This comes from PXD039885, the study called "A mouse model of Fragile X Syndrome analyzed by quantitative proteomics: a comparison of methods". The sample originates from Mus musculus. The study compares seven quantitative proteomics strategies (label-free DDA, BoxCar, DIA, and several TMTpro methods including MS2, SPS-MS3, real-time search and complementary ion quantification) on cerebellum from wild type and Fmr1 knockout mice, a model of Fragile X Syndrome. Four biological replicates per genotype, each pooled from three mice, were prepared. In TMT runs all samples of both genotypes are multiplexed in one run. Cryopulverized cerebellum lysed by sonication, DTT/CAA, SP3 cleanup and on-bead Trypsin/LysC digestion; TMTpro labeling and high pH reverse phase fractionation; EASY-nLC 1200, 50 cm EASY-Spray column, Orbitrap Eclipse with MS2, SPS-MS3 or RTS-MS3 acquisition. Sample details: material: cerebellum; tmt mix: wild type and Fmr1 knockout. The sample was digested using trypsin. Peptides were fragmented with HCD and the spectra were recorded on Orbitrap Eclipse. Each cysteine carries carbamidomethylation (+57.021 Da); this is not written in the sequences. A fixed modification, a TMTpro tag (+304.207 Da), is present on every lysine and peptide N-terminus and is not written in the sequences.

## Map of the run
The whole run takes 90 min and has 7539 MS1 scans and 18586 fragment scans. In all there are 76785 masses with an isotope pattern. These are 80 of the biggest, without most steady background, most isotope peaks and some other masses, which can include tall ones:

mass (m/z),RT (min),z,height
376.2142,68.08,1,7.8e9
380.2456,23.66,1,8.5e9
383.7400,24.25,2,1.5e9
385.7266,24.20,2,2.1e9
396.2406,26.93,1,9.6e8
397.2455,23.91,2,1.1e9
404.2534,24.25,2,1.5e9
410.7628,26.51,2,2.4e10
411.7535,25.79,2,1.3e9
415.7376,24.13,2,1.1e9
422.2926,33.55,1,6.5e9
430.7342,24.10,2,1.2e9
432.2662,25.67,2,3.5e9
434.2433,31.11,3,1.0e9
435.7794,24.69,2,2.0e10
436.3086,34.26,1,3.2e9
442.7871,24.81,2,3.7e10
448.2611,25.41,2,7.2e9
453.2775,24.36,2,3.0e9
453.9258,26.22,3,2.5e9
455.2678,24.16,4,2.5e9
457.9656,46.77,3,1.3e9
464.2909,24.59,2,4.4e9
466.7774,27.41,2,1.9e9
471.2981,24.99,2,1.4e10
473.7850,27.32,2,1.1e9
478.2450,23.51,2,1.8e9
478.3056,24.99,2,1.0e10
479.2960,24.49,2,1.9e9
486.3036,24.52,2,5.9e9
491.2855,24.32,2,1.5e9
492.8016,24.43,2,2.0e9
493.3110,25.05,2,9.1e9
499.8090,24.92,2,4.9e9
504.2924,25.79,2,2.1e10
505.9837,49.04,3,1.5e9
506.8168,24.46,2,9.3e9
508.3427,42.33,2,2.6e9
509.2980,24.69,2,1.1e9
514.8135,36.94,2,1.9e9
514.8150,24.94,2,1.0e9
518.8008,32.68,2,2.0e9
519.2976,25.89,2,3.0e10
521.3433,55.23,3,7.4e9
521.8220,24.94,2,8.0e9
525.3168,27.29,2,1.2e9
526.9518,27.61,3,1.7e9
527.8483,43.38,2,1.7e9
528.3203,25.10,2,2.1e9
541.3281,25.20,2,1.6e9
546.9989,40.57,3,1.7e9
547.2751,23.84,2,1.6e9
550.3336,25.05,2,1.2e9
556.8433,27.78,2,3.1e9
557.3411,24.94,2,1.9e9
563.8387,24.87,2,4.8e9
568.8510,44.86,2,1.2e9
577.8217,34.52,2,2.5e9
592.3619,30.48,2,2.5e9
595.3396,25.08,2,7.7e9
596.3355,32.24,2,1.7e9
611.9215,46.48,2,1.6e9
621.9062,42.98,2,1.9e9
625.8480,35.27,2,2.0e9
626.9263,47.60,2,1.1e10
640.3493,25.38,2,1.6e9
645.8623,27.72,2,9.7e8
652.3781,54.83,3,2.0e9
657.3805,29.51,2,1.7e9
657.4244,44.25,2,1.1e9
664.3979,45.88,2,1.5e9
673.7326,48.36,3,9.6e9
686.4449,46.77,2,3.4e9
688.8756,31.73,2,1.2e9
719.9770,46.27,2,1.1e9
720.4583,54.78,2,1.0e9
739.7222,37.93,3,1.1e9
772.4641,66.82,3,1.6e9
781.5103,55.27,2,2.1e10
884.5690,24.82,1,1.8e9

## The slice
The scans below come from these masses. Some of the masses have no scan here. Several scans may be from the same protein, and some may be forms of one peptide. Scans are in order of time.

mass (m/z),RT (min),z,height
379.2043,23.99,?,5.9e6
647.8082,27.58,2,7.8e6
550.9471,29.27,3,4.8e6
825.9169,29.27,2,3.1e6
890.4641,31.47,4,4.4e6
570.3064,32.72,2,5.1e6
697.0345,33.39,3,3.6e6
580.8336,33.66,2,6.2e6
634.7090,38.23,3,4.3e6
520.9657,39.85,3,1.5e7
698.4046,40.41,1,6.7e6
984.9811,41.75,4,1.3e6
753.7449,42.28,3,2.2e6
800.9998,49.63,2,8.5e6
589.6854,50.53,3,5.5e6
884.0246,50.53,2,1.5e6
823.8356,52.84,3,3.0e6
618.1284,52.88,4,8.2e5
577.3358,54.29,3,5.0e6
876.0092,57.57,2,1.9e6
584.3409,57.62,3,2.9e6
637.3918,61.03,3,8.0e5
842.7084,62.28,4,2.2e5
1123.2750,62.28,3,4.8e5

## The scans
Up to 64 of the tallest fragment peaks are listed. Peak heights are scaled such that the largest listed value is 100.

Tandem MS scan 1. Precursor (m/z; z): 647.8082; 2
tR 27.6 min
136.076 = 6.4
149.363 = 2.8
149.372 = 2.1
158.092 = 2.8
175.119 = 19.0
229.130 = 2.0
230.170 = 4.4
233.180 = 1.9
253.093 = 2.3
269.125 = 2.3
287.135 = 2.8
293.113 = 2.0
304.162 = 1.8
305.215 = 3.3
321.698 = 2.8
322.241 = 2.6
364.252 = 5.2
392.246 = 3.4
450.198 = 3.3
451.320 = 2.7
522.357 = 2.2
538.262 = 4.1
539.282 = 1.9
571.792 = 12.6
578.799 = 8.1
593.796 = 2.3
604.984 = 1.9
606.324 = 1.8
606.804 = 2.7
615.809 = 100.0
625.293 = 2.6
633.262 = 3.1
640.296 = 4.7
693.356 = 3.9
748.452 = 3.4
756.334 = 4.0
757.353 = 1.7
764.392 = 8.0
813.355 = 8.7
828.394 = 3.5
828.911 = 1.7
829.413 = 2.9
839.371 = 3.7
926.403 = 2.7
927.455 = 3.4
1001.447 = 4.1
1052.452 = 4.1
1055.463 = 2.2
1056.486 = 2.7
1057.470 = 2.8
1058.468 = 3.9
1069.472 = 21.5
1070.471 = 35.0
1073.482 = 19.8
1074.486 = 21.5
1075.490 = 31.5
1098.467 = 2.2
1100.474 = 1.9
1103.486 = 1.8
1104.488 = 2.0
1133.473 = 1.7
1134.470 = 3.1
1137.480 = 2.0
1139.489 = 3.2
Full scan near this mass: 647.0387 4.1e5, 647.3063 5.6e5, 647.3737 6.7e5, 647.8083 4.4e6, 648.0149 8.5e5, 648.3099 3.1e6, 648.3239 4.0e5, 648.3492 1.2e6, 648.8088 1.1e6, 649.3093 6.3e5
Peak annotations:
175.12: y1 +R
304.16: y2 +E
538.26: y4 +AY
625.29: y5 +S
756.33: y6 +M
392.25: b1 +S
539.28: b2 +M(ox)
757.35: b4 +MS
828.39: b5 +A
158.09: y1-NH3
287.14: y2-NH3
450.20: y3-NH3
839.37: y7-CH4SO
606.32: b3-CH4SO
693.36: b4-CH4SO
764.39: b5-CH4SO
927.46: b6-CH4SO
364.25: a1
615.81: prec-CH4SO 2+
136.08: imm(Y)
305.22: intact tag
Putative IDs: {"SM(ox)MSAYER": "90%"}

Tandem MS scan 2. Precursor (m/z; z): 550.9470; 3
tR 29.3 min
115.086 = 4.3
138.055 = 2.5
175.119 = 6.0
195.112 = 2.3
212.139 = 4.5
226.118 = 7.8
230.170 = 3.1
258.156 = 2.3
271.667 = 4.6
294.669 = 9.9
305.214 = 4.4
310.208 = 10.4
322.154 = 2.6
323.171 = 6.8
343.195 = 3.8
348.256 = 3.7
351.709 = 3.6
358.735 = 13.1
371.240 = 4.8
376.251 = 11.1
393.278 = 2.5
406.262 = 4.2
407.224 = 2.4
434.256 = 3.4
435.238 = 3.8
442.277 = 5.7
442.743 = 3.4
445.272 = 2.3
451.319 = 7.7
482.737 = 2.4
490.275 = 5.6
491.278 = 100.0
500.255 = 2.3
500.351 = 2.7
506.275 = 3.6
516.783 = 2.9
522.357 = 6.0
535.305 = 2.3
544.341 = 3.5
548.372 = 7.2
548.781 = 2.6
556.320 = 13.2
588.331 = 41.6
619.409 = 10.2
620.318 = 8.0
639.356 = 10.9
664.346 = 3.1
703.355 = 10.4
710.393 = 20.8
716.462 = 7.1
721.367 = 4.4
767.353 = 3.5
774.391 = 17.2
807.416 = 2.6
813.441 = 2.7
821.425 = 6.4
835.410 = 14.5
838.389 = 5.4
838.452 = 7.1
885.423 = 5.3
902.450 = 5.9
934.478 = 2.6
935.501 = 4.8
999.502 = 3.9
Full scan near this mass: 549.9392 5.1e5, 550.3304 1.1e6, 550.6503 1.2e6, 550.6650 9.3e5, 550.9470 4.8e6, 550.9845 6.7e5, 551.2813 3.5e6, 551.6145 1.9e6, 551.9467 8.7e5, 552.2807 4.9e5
Peak annotations:
175.12: y1 +R
322.15: y2 +M(ox)
435.24: y3 +L
506.28: y4 +A
620.32: y5 +N
767.35: y6 +M(ox)
838.39: y7 +A
376.25: b1 +A
491.28: b2 +D
588.33: b3 +P
813.44: b5 +PQ
258.16: y2-CH4SO
371.24: y3-CH4SO
442.28: y4-CH4SO
556.32: y5-CH4SO
703.36: y6-CH4SO
774.39: y7-CH4SO
902.45: y8-CH4SO
999.50: y9-CH4SO
348.26: a1
323.17: PPQ internal
305.21: intact tag
Putative IDs: {"ADPPQAM(ox)NALM(ox)R": "99%"}

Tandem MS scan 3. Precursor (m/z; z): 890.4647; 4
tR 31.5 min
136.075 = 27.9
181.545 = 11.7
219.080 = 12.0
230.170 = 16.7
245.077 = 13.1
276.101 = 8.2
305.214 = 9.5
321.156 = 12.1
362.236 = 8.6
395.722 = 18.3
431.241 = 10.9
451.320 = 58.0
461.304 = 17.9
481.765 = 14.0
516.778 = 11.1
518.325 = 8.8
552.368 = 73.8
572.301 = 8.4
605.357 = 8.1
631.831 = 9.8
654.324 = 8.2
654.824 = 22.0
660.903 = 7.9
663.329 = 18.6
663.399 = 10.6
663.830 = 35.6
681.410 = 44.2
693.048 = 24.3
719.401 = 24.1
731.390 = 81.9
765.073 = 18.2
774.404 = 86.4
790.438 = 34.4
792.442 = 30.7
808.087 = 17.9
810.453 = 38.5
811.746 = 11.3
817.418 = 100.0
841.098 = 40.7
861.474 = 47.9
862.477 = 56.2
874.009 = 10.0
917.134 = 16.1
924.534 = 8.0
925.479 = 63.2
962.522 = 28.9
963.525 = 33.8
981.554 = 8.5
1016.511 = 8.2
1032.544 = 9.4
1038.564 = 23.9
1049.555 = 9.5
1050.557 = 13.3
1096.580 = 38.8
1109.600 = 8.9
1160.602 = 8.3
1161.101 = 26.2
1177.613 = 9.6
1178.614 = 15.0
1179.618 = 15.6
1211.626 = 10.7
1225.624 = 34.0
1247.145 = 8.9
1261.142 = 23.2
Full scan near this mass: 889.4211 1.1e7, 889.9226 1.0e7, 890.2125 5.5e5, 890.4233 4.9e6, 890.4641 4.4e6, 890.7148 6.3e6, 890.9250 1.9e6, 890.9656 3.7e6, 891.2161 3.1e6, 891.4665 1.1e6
Peak annotations:
451.32: y1 +K
552.37: y2 +T
681.41: y3 +E
810.45: y4 +E
925.48: y5 +D
1038.56: y6 +L
1109.60: y7 +A
660.90: b7 2+
874.01: b11 2+
924.53: b12 2+ +T
981.55: b13 2+ +N
693.05: b14 3+ +D
1096.58: b15 2+ +D
731.39: b15 3+
1161.10: b16 2+ +E
774.40: b16 3+
1225.62: b17 2+ +E
817.42: b17 3+
1261.14: b18 2+ +A
841.10: b18 3+
917.13: b20 3+ +LD
663.40: y3-H2O
792.44: y4-H2O
245.08: DE internal
305.21: intact tag
Putative IDs: {"KANGNARPETVTNDDEEALDEETK": "99%"}
Likely co-fragmented peptide: GVGSNAATSQM(ox)AGGYS, charge 2, m/z 889.42; its peaks: b2 461.30, b3 518.33, b4 605.36, b5 719.40, b6 790.44, b7 861.47, b8 962.52, b9 1049.56, b10 1177.61

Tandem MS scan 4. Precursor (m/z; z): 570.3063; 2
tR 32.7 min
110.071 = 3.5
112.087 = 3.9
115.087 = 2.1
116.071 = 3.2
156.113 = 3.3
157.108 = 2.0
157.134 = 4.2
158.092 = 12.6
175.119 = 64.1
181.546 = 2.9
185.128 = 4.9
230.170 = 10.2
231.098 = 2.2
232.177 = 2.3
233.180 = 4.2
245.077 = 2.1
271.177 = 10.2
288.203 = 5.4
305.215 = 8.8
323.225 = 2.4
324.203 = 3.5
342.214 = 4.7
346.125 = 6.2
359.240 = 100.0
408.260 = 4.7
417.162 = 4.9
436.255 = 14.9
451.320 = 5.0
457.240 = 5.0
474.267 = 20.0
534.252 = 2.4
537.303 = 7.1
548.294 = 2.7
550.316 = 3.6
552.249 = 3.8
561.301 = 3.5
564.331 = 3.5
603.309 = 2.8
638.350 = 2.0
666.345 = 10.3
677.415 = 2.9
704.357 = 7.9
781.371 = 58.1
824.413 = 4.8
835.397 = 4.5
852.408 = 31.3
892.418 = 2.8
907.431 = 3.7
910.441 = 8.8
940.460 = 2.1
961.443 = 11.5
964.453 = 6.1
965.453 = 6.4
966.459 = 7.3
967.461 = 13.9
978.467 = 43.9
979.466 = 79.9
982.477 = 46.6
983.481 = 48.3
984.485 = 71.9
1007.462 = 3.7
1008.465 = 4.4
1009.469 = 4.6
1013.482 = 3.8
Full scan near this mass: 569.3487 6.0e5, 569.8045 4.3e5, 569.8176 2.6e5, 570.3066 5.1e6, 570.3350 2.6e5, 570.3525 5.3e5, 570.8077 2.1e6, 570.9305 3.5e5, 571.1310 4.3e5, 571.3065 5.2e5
Peak annotations:
175.12: y1 +R
288.20: y2 +L
359.24: y3 +A
474.27: y4 +D
603.31: y5 +E
704.36: y6 +T
436.26: b1 +M
537.30: b2 +T
666.35: b3 +E
781.37: b4 +D
852.41: b5 +A
157.11: y1-H2O
158.09: y1-NH3
271.18: y2-NH3
342.21: y3-NH3
457.24: y4-NH3
408.26: a1
638.35: a3
824.41: a5
561.30: prec-H2O 2+
157.13: AL-CO internal
185.13: AL internal
231.10: TE internal
245.08: ED internal
346.13: TED internal
417.16: TEDA internal
112.09: imm(R-NH3)
305.22: intact tag
Putative IDs: {"MTEDALR": "99%"}

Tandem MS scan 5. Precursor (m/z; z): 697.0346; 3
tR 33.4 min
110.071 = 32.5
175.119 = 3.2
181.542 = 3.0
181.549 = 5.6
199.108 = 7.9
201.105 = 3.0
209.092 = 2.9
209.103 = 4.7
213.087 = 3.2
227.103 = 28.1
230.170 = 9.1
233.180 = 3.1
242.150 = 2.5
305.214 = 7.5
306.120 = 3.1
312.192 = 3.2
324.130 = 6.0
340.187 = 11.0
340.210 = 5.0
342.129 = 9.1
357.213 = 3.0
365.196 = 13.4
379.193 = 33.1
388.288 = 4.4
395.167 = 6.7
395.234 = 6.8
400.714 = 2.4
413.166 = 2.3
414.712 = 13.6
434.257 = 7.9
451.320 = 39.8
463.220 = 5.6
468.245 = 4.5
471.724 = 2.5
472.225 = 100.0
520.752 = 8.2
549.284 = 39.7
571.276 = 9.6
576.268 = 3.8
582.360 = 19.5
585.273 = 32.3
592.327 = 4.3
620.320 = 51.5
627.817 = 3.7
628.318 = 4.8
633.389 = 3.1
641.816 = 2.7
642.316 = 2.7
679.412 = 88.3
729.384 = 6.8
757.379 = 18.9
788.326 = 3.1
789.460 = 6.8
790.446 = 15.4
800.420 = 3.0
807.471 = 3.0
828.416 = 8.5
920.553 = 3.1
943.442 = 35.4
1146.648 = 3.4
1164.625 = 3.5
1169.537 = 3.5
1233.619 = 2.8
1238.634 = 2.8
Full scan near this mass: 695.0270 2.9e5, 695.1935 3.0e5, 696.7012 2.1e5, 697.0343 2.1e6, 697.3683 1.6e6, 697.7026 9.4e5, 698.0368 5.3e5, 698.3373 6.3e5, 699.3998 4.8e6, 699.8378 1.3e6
Peak annotations:
451.32: y1 +K
582.36: y2 +M
679.41: y3 +P
340.21: y3 2+
807.47: y4 +Q
920.55: y5 +I
1146.65: y7 +PE
434.26: b1 +E
549.28: b2 +D
620.32: b3 +A
757.38: b4 +H
379.19: b4 2+
828.42: b5 +A
414.71: b5 2+
943.44: b6 +D
472.23: b6 2+
520.75: b7 2+ +P
1169.54: b8 +E
585.27: b8 2+
641.82: b9 2+ +I
789.46: y4-H2O
790.45: y4-NH3
463.22: b6-H2O 2+
576.27: b8-H2O 2+
592.33: a3
729.38: a4
800.42: a5
199.11: PE-CO internal
209.09: PE-H2O internal
209.10: AH internal
213.09: DP internal
227.10: PE internal
242.15: IQ internal
324.13: DAH internal
340.19: PEI internal
342.13: DPE internal
395.17: DAHA internal
413.17: ADPE internal
468.25: PEIQ internal
110.07: imm(H)
305.21: intact tag
642.32: b9 2+ M+1
Putative IDs: {"EDAHADPEIQPMK": "99%"}

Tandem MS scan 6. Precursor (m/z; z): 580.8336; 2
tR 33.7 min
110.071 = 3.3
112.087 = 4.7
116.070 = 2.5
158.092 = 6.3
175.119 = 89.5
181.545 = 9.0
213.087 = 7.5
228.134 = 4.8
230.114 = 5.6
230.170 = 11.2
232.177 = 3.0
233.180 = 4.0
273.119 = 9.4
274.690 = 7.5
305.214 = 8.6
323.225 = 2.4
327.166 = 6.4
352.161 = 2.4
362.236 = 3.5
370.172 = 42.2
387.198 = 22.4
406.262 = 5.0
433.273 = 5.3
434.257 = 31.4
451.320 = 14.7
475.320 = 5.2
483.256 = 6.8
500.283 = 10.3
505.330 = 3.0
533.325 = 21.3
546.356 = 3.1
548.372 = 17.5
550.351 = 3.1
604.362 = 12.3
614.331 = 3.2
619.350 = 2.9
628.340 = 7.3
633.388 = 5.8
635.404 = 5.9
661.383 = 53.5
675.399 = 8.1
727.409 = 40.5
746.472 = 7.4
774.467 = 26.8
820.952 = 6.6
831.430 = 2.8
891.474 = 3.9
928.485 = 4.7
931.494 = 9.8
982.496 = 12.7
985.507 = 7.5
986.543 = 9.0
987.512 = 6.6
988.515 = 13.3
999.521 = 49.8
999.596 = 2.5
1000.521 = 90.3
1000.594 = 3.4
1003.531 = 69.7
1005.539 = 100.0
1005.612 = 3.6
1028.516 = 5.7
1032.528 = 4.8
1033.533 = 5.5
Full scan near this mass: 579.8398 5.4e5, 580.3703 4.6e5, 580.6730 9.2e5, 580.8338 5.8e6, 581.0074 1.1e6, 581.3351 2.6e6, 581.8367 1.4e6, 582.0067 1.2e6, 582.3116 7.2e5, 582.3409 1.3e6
Peak annotations:
175.12: y1 +R
387.20: y3 +PD
500.28: y4 +L
628.34: y5 +Q
727.41: y6 +V
434.26: b1 +E
533.33: b2 +V
661.38: b3 +Q
774.47: b4 +L
986.54: b6 +PD
158.09: y1-NH3
273.12: y2-NH3
370.17: y3-NH3
483.26: y4-NH3
406.26: a1
505.33: a2
633.39: a3
746.47: a4
213.09: PD internal
228.13: VQ internal
112.09: imm(R-NH3)
305.21: intact tag
Putative IDs: {"EVQLPDR": "99%"}

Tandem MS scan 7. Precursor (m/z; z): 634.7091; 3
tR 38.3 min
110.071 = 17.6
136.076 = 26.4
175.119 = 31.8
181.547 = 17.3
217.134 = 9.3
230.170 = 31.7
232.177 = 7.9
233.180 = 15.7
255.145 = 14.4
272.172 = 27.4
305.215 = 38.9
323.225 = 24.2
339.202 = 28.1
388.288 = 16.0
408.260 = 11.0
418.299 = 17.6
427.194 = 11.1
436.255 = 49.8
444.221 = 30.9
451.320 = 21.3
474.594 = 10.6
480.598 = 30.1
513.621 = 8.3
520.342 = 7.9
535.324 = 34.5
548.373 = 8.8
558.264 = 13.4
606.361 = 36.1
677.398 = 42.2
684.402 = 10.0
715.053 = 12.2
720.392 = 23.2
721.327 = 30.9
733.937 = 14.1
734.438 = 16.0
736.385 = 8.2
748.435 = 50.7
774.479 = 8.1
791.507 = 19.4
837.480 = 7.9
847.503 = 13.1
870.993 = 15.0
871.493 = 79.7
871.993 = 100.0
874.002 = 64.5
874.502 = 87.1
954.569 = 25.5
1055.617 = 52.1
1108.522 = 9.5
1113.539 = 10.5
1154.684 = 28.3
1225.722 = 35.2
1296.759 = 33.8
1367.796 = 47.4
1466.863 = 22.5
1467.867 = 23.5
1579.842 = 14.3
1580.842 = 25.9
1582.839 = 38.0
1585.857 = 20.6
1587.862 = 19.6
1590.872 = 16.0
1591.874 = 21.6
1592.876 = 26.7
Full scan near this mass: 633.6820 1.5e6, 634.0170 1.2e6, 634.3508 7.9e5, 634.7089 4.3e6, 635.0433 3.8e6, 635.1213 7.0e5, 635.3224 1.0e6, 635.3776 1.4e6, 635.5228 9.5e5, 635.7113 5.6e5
Peak annotations:
175.12: y1 +R
272.17: y2 +P
791.51: y4 +SK
954.57: y5 +Y
1055.62: y6 +T
1154.68: y7 +V
1225.72: y8 +A
1296.76: y9 +A
1367.80: y10 +A
684.40: y10 2+
1466.86: y11 +V
733.94: y11 2+
436.26: b1 +M
535.32: b2 +V
606.36: b3 +A
677.40: b4 +A
748.44: b5 +A
847.50: b6 +V
255.15: y2-NH3
774.48: y4-NH3
408.26: a1
136.08: imm(Y)
305.22: intact tag
734.44: y11 2+ M+1
1467.87: y11 M+1
Putative IDs: {"MVAAAVTYSKPR": "99%"}

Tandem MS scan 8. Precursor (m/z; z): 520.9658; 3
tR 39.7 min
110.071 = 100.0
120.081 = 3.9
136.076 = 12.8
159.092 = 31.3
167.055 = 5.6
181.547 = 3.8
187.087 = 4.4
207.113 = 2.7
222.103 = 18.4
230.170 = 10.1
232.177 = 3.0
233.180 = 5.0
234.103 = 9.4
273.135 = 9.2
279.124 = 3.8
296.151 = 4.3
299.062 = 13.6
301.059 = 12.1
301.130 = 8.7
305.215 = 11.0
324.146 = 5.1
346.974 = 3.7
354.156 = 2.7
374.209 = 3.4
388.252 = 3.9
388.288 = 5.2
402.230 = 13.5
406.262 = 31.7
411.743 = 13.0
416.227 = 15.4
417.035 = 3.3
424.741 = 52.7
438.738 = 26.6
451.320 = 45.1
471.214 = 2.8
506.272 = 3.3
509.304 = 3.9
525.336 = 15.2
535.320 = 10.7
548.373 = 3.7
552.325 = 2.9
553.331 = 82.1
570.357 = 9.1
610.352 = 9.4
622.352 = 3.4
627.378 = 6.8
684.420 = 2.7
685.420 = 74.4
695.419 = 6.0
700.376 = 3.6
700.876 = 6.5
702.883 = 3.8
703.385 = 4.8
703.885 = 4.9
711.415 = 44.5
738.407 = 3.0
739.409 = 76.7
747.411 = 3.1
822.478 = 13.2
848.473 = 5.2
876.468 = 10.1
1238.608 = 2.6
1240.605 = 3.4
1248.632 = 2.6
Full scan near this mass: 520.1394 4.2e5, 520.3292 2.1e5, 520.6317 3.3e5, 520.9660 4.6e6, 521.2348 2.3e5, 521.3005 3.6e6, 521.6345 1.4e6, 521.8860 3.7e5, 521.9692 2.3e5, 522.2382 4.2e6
Peak annotations:
451.32: y1 +K
685.42: y3 +YA
822.48: y4 +H
411.74: y4 2+
406.26: b1 +T
553.33: b2 +F
739.41: b3 +W
876.47: b4 +H
438.74: b4 2+
535.32: b2-H2O
525.34: a2
711.42: a3
848.47: a4
273.14: HY-CO internal
296.15: WH-CO internal
301.13: HY internal
324.15: WH internal
471.21: FWH internal
110.07: imm(H)
120.08: imm(F)
136.08: imm(Y)
159.09: imm(W)
305.22: intact tag
Putative IDs: {"TFWHYAK": "95%"}

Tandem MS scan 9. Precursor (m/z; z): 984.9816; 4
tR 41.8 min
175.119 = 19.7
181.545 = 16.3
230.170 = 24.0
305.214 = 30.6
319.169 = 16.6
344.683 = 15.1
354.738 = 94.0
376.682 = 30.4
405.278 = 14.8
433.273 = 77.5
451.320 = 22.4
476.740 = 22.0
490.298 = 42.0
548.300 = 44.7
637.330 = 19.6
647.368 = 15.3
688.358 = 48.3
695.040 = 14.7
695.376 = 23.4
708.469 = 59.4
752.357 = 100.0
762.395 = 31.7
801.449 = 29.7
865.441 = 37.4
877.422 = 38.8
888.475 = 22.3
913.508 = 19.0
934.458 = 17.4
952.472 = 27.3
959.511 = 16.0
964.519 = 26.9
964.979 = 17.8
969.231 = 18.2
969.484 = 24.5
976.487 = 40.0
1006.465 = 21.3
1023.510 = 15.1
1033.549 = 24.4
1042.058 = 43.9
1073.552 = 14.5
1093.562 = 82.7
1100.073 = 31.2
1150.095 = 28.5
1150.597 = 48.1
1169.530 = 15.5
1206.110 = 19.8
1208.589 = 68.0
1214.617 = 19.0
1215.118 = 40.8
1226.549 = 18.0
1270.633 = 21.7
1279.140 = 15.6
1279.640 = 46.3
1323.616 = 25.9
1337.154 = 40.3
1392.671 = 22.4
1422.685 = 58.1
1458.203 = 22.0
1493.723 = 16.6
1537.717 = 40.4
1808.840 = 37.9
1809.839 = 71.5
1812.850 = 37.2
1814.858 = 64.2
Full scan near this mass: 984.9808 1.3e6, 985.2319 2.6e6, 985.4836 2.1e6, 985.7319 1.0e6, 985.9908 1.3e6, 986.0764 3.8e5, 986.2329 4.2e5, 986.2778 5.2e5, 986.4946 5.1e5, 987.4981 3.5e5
Peak annotations:
451.32: y1 +K
708.47: y3 +TR
354.74: y3 2+
913.51: y12 2+
1042.06: y14 2+ +QE
695.04: y14 3+
1150.10: y16 2+ +TD
1214.62: y17 2+ +E
1279.14: y18 2+ +E
433.27: b1 +Q
490.30: b2 +G
637.33: b3 +M(ox)
752.36: b4 +D
865.44: b5 +L
952.47: b6 +S
1023.51: b7 +A
1033.55: y14-NH3 2+
1206.11: y17-NH3 2+
1270.63: y18-NH3 2+
688.36: b4-CH4SO
888.48: b6-CH4SO
934.46: b6-H2O
959.51: b7-CH4SO
1073.55: b8-CH4SO
405.28: a1
305.21: intact tag
695.38: y14 3+ M+1
1150.60: y16 2+ M+1
1215.12: y17 2+ M+1
1279.64: y18 2+ M+1
Putative IDs: {"QGM(ox)DLSANQDEETDQETFQLEIDRDTRK": "99%"}

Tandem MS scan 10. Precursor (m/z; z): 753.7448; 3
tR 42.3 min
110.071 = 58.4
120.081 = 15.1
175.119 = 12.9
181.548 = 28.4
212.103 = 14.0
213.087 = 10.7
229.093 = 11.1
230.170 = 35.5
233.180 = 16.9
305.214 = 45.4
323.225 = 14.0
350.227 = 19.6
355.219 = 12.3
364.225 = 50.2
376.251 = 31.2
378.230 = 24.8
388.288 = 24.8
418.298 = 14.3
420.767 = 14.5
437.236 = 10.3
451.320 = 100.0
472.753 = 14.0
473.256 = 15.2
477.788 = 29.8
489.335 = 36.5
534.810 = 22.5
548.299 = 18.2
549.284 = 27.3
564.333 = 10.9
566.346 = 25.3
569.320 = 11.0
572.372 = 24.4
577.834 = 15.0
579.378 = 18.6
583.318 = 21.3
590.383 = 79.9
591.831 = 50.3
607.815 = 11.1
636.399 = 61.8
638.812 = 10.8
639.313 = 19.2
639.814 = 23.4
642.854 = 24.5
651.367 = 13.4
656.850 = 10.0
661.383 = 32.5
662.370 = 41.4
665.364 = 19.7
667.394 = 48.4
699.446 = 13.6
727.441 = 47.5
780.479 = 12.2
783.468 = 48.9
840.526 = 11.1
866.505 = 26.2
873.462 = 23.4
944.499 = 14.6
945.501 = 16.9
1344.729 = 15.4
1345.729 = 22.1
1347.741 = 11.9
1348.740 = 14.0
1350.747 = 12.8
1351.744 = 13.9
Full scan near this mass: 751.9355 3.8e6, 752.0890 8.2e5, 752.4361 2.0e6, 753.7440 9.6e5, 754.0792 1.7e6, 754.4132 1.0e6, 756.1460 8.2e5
Peak annotations:
451.32: y1 +K
579.38: y2 +Q
636.40: y3 +G
783.47: y4 +F
376.25: b1 +A
489.34: b2 +I
590.38: b3 +T
727.44: b4 +H
364.23: b4 2+
840.53: b5 +L
420.77: b5 2+
477.79: b6 2+ +N
534.81: b7 2+ +N
591.83: b8 2+ +N
665.36: b9 2+ +F
866.51: y5-CH4SO
572.37: b3-H2O
355.22: b4-H2O 2+
583.32: b8-NH3 2+
656.85: b9-NH3 2+
699.45: a4
229.09: NN internal
110.07: imm(H)
120.08: imm(F)
305.21: intact tag
Putative IDs: {"AITHLNNNFM(ox)FGQK": "99%"}

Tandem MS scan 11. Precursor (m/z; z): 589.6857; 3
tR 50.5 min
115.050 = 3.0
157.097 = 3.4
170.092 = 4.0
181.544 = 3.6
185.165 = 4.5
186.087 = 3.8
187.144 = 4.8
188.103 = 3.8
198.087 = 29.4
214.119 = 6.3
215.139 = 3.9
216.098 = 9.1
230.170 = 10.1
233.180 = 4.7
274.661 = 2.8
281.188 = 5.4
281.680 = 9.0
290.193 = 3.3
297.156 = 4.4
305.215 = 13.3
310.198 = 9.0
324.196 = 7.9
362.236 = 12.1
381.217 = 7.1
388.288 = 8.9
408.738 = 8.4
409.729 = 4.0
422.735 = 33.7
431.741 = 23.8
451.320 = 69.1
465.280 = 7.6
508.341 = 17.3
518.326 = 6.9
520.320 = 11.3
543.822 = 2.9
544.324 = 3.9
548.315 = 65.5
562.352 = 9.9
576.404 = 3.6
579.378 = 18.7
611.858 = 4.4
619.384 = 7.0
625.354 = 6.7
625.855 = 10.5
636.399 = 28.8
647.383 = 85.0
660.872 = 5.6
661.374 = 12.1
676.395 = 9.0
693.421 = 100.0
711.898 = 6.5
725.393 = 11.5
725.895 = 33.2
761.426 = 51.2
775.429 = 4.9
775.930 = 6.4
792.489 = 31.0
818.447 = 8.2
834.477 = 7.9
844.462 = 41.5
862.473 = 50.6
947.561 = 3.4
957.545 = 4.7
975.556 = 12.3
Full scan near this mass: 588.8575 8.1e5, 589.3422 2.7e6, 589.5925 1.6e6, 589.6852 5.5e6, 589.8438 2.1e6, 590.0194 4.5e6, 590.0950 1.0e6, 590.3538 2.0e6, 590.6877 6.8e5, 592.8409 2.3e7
Peak annotations:
451.32: y1 +K
579.38: y2 +Q
290.19: y2 2+
636.40: y3 +G
693.42: y4 +G
792.49: y5 +V
362.24: b1 +G
548.32: b2 +W
647.38: b3 +V
761.43: b4 +N
862.47: b5 +T
975.56: b6 +L
562.35: y2-NH3
281.68: y2-NH3 2+
676.40: y4-NH3
844.46: b5-H2O
957.55: b6-H2O
520.32: a2
619.38: a3
834.48: a5
947.56: a6
115.05: GG internal
157.10: VG internal
186.09: GQ internal
187.14: TL-CO internal
188.10: NT-CO internal
198.09: NT-H2O internal
214.12: VN internal
215.14: TL internal
216.10: NT internal
305.22: intact tag
Putative IDs: {"GWVNTLVGGQK": "99%"}

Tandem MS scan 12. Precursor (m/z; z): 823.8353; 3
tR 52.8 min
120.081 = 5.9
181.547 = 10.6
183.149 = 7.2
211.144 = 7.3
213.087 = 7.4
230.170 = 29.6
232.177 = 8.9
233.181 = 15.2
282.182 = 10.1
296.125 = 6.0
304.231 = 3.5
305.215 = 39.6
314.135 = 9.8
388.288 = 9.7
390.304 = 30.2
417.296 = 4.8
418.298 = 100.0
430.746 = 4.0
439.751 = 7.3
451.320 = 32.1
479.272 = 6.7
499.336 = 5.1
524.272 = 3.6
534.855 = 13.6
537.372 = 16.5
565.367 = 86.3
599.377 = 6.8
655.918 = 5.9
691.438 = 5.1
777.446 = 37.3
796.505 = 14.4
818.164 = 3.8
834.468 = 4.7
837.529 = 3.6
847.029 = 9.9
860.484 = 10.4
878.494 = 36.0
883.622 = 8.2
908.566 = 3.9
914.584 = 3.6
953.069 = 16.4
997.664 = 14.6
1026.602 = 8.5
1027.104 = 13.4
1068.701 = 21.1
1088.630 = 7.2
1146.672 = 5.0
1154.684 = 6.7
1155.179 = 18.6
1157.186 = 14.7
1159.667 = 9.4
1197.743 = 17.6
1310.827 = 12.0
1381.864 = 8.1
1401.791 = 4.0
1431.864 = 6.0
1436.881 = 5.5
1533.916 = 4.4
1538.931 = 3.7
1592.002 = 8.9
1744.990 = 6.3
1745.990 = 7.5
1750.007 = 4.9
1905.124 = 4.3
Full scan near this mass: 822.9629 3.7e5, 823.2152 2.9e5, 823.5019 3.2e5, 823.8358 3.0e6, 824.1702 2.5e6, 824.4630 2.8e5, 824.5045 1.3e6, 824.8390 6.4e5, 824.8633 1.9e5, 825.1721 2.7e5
Peak annotations:
451.32: y1 +K
883.62: y2 +K
997.66: y3 +N
499.34: y3 2+
1068.70: y4 +A
534.86: y4 2+
1197.74: y5 +E
599.38: y5 2+
1310.83: y6 +L
655.92: y6 2+
1381.86: y7 +A
691.44: y7 2+
1592.00: y9 +PL
796.51: y9 2+
847.03: y10 2+ +T
1905.12: y12 +PD
953.07: y12 2+
1026.60: y13 2+ +F
418.30: b1 +L
565.37: b2 +F
777.45: b4 +PD
878.49: b5 +T
1088.63: b7 +PL
1159.67: b8 +A
1401.79: b10 +LE
860.48: b5-H2O
390.30: a1
537.37: a2
818.16: prec-NH3 3+
183.15: PL-CO internal
211.14: PL internal
213.09: PD internal
282.18: PLA internal
296.13: PDT-H2O internal
314.14: PDT internal
524.27: PDTPL internal
120.08: imm(F)
305.22: intact tag
1027.10: y13 2+ M+1
Putative IDs: {"LFPDTPLALEANKK": "99%"}

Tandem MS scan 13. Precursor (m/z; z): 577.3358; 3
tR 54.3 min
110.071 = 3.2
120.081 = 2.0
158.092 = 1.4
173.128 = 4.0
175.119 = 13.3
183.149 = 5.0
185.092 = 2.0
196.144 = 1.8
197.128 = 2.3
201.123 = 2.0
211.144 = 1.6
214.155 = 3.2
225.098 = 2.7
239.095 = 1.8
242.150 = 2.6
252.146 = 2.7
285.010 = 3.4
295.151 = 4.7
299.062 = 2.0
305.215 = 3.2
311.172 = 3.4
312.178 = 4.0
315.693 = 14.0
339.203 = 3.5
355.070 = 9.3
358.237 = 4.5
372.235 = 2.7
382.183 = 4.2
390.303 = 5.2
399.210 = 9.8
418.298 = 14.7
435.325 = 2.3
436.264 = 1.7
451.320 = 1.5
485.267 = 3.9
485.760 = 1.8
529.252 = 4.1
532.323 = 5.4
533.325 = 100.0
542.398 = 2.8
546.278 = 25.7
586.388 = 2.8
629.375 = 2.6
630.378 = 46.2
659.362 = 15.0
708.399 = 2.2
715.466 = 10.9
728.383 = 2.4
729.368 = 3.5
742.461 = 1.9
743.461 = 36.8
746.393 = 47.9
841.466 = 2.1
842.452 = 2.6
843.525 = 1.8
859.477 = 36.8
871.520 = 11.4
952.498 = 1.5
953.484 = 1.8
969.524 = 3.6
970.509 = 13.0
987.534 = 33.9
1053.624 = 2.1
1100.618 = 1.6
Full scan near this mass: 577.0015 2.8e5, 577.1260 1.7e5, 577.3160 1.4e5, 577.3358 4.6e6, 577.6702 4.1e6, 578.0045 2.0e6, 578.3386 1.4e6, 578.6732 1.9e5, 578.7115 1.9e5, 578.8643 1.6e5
Peak annotations:
175.12: y1 +R
312.18: y2 +H
399.21: y3 +S
546.28: y4 +F
659.36: y5 +I
746.39: y6 +S
859.48: y7 +L
987.53: y8 +Q
1100.62: y9 +I
418.30: b1 +L
533.33: b2 +D
630.38: b3 +P
743.46: b4 +I
871.52: b5 +Q
158.09: y1-NH3
295.15: y2-NH3
382.18: y3-NH3
529.25: y4-NH3
728.38: y6-H2O
729.37: y6-NH3
841.47: y7-H2O
842.45: y7-NH3
969.52: y8-H2O
970.51: y8-NH3
485.27: y8-H2O 2+
485.76: y8-NH3 2+
1053.62: b7-H2O
390.30: a1
715.47: a4
843.53: a5
173.13: LS-CO internal
183.15: PI-CO internal
201.12: LS internal
211.14: PI internal
214.16: IQ-CO internal
225.10: SH internal
242.15: IQ internal
339.20: PIQ internal
110.07: imm(H)
120.08: imm(F)
305.22: intact tag
Putative IDs: {"LDPIQLSIFSHR": "99%"}

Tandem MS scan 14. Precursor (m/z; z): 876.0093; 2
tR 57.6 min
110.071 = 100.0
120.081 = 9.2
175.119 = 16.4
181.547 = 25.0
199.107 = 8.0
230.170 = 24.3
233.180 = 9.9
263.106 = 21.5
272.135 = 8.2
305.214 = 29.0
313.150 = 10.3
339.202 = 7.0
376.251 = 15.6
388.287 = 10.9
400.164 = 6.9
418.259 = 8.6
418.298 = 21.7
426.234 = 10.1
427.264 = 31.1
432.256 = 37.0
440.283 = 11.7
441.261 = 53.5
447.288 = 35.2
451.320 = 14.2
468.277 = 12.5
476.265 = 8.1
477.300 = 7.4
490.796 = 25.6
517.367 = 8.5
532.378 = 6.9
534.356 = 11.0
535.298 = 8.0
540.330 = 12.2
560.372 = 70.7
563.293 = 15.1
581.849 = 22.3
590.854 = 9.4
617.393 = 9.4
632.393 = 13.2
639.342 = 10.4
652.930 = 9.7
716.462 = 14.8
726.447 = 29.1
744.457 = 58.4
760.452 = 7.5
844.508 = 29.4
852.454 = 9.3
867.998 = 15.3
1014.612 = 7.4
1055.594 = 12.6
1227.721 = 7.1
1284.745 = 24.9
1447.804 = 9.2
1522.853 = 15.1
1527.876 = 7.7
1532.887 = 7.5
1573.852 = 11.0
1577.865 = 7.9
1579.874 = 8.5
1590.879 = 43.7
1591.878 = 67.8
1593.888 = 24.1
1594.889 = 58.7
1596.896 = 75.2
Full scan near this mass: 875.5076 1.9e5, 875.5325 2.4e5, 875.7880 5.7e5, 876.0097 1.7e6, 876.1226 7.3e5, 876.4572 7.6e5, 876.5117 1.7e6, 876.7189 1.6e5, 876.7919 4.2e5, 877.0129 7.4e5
Peak annotations:
451.32: y1 +K
418.30: b1 +L
517.37: b2 +V
632.39: b3 +D
760.45: b4 +Q
534.36: y2-CH4SO
120.08: imm(F)
305.21: intact tag
Putative IDs: {"LVDQFFVM(ox)K": "90%"}

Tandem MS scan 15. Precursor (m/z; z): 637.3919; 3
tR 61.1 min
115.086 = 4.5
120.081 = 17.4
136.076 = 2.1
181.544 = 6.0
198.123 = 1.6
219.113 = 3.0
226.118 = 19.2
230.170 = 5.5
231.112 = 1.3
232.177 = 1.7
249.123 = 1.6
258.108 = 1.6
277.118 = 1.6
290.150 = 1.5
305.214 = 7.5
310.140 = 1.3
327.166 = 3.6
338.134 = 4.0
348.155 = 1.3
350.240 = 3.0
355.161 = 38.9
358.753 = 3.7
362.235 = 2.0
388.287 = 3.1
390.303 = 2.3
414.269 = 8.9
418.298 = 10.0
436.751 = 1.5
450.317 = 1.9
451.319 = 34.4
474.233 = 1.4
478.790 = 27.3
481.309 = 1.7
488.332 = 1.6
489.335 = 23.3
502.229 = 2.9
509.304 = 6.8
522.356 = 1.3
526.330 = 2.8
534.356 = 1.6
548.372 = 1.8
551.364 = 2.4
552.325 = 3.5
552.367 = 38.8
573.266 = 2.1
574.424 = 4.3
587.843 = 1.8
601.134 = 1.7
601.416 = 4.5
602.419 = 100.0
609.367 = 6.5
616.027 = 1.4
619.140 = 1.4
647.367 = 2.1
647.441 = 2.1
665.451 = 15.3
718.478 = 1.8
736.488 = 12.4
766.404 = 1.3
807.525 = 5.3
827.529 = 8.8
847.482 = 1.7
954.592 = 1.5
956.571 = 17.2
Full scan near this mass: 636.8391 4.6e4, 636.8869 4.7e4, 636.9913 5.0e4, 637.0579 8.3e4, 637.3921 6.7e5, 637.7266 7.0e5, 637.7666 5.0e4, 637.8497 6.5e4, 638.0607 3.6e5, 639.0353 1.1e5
Peak annotations:
451.32: y1 +K
552.37: y2 +T
665.45: y3 +L
736.49: y4 +A
807.53: y5 +A
954.59: y6 +F
418.30: b1 +I
489.34: b2 +A
602.42: b3 +L
827.53: b5 +PQ
956.57: b6 +E
534.36: y2-H2O
647.44: y3-H2O
718.48: y4-H2O
390.30: a1
574.42: a3
198.12: PQ-CO internal
219.11: FA internal
226.12: PQ internal
249.12: EF-CO internal
258.11: QE internal
277.12: EF internal
290.15: FAA internal
348.16: EFA internal
355.16: PQE internal
502.23: PQEF internal
573.27: PQEFA internal
120.08: imm(F)
305.21: intact tag
Putative IDs: {"IALPQEFAALTK": "99%"}

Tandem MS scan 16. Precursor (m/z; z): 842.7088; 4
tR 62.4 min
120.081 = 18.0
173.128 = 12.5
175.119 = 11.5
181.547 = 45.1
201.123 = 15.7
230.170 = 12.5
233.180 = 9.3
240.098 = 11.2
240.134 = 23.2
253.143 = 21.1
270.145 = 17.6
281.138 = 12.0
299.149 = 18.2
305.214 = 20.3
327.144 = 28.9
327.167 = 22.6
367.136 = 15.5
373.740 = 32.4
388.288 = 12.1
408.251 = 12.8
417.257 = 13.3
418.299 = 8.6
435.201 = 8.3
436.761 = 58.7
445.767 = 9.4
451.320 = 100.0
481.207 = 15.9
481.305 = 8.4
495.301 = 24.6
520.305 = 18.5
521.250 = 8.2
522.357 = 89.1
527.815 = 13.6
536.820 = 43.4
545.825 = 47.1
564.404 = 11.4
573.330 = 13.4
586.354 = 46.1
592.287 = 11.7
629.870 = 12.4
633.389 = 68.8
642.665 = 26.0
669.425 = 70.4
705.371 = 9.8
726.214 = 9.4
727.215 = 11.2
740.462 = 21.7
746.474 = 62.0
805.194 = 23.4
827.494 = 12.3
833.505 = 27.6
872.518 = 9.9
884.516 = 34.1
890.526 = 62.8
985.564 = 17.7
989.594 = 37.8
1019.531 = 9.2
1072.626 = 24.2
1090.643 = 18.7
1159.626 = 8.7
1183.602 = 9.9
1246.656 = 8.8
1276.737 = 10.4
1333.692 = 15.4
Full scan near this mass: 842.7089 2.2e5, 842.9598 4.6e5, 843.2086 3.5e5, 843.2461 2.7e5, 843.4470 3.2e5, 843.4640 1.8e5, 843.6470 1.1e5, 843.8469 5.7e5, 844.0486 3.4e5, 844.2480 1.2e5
Peak annotations:
451.32: y1 +K
522.36: y2 +A
669.43: y3 +F
740.46: y4 +A
827.49: y5 +S
884.52: y6 +G
985.56: y7 +T
1159.63: y9 +SS
1246.66: y10 +S
1333.69: y11 +S
520.31: b2 +TN
633.39: b3 +L
746.47: b4 +L
833.51: b5 +S
890.53: b6 +G
989.59: b7 +V
1090.64: b8 +T
1276.74: b10 +VS
872.52: b6-H2O
1072.63: b8-H2O
173.13: LS-CO internal
201.12: LS internal
120.08: imm(F)
305.21: intact tag
Putative IDs: {"TNLLSGVTVSALSADTSLSSSSTGSAFAK": "99%"}

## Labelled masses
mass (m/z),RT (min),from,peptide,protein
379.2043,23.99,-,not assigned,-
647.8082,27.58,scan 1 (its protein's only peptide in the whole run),SM(ox)MSAYER,Son (rests on one peptide)
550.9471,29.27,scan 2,ADPPQAM(ox)NALM(ox)R,Ilf3
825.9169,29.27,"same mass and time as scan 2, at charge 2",ADPPQAM(ox)NALM(ox)R,Ilf3
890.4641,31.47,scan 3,KANGNARPETVTNDDEEALDEETK,Rbm25
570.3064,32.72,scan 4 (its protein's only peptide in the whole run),MTEDALR,Gatad2b (rests on one peptide)
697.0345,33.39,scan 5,EDAHADPEIQPMK,Nrcam
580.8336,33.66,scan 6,EVQLPDR,Ide
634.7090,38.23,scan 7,MVAAAVTYSKPR,Atp5mg
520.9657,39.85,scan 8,TFWHYAK,Atp5mg
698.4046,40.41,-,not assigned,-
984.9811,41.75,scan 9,QGM(ox)DLSANQDEETDQETFQLEIDRDTRK,Fscn1
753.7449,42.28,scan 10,AITHLNNNFM(ox)FGQK,Hnrnpl
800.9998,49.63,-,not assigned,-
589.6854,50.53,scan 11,GWVNTLVGGQK,Ide
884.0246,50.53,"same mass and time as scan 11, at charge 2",GWVNTLVGGQK,Ide
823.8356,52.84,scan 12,LFPDTPLALEANKK,Ilf3
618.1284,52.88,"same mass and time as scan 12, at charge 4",LFPDTPLALEANKK,Ilf3
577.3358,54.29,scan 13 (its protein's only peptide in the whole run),LDPIQLSIFSHR,Oplah (rests on one peptide)
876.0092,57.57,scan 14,LVDQFFVM(ox)K,Dock4
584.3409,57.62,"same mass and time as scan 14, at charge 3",LVDQFFVM(ox)K,Dock4
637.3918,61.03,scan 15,IALPQEFAALTK,Ppfia3
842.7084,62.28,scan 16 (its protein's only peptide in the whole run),TNLLSGVTVSALSADTSLSSSSTGSAFAK,Mavs (rests on one peptide)
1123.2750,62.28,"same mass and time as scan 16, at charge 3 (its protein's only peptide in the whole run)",TNLLSGVTVSALSADTSLSSSSTGSAFAK,Mavs (rests on one peptide)

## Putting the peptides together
- Scans 2 and 12: 2 peptides of Interleukin enhancer-binding factor 3 (Ilf3, Q9Z1X4). These scans cover residues 397-408 and 588-601 of its 898 residues.
- Scans 6 and 11: 2 peptides of Insulin-degrading enzyme (Ide, Q9JHR7). These scans cover residues 354-364 and 768-774 of its 1019 residues.
- Scans 7 and 8: 2 peptides of ATP synthase F(0) complex subunit g, mitochondrial (Atp5mg, Q9CPQ8). These scans cover residues 15-26 and 29-35 of its 103 residues.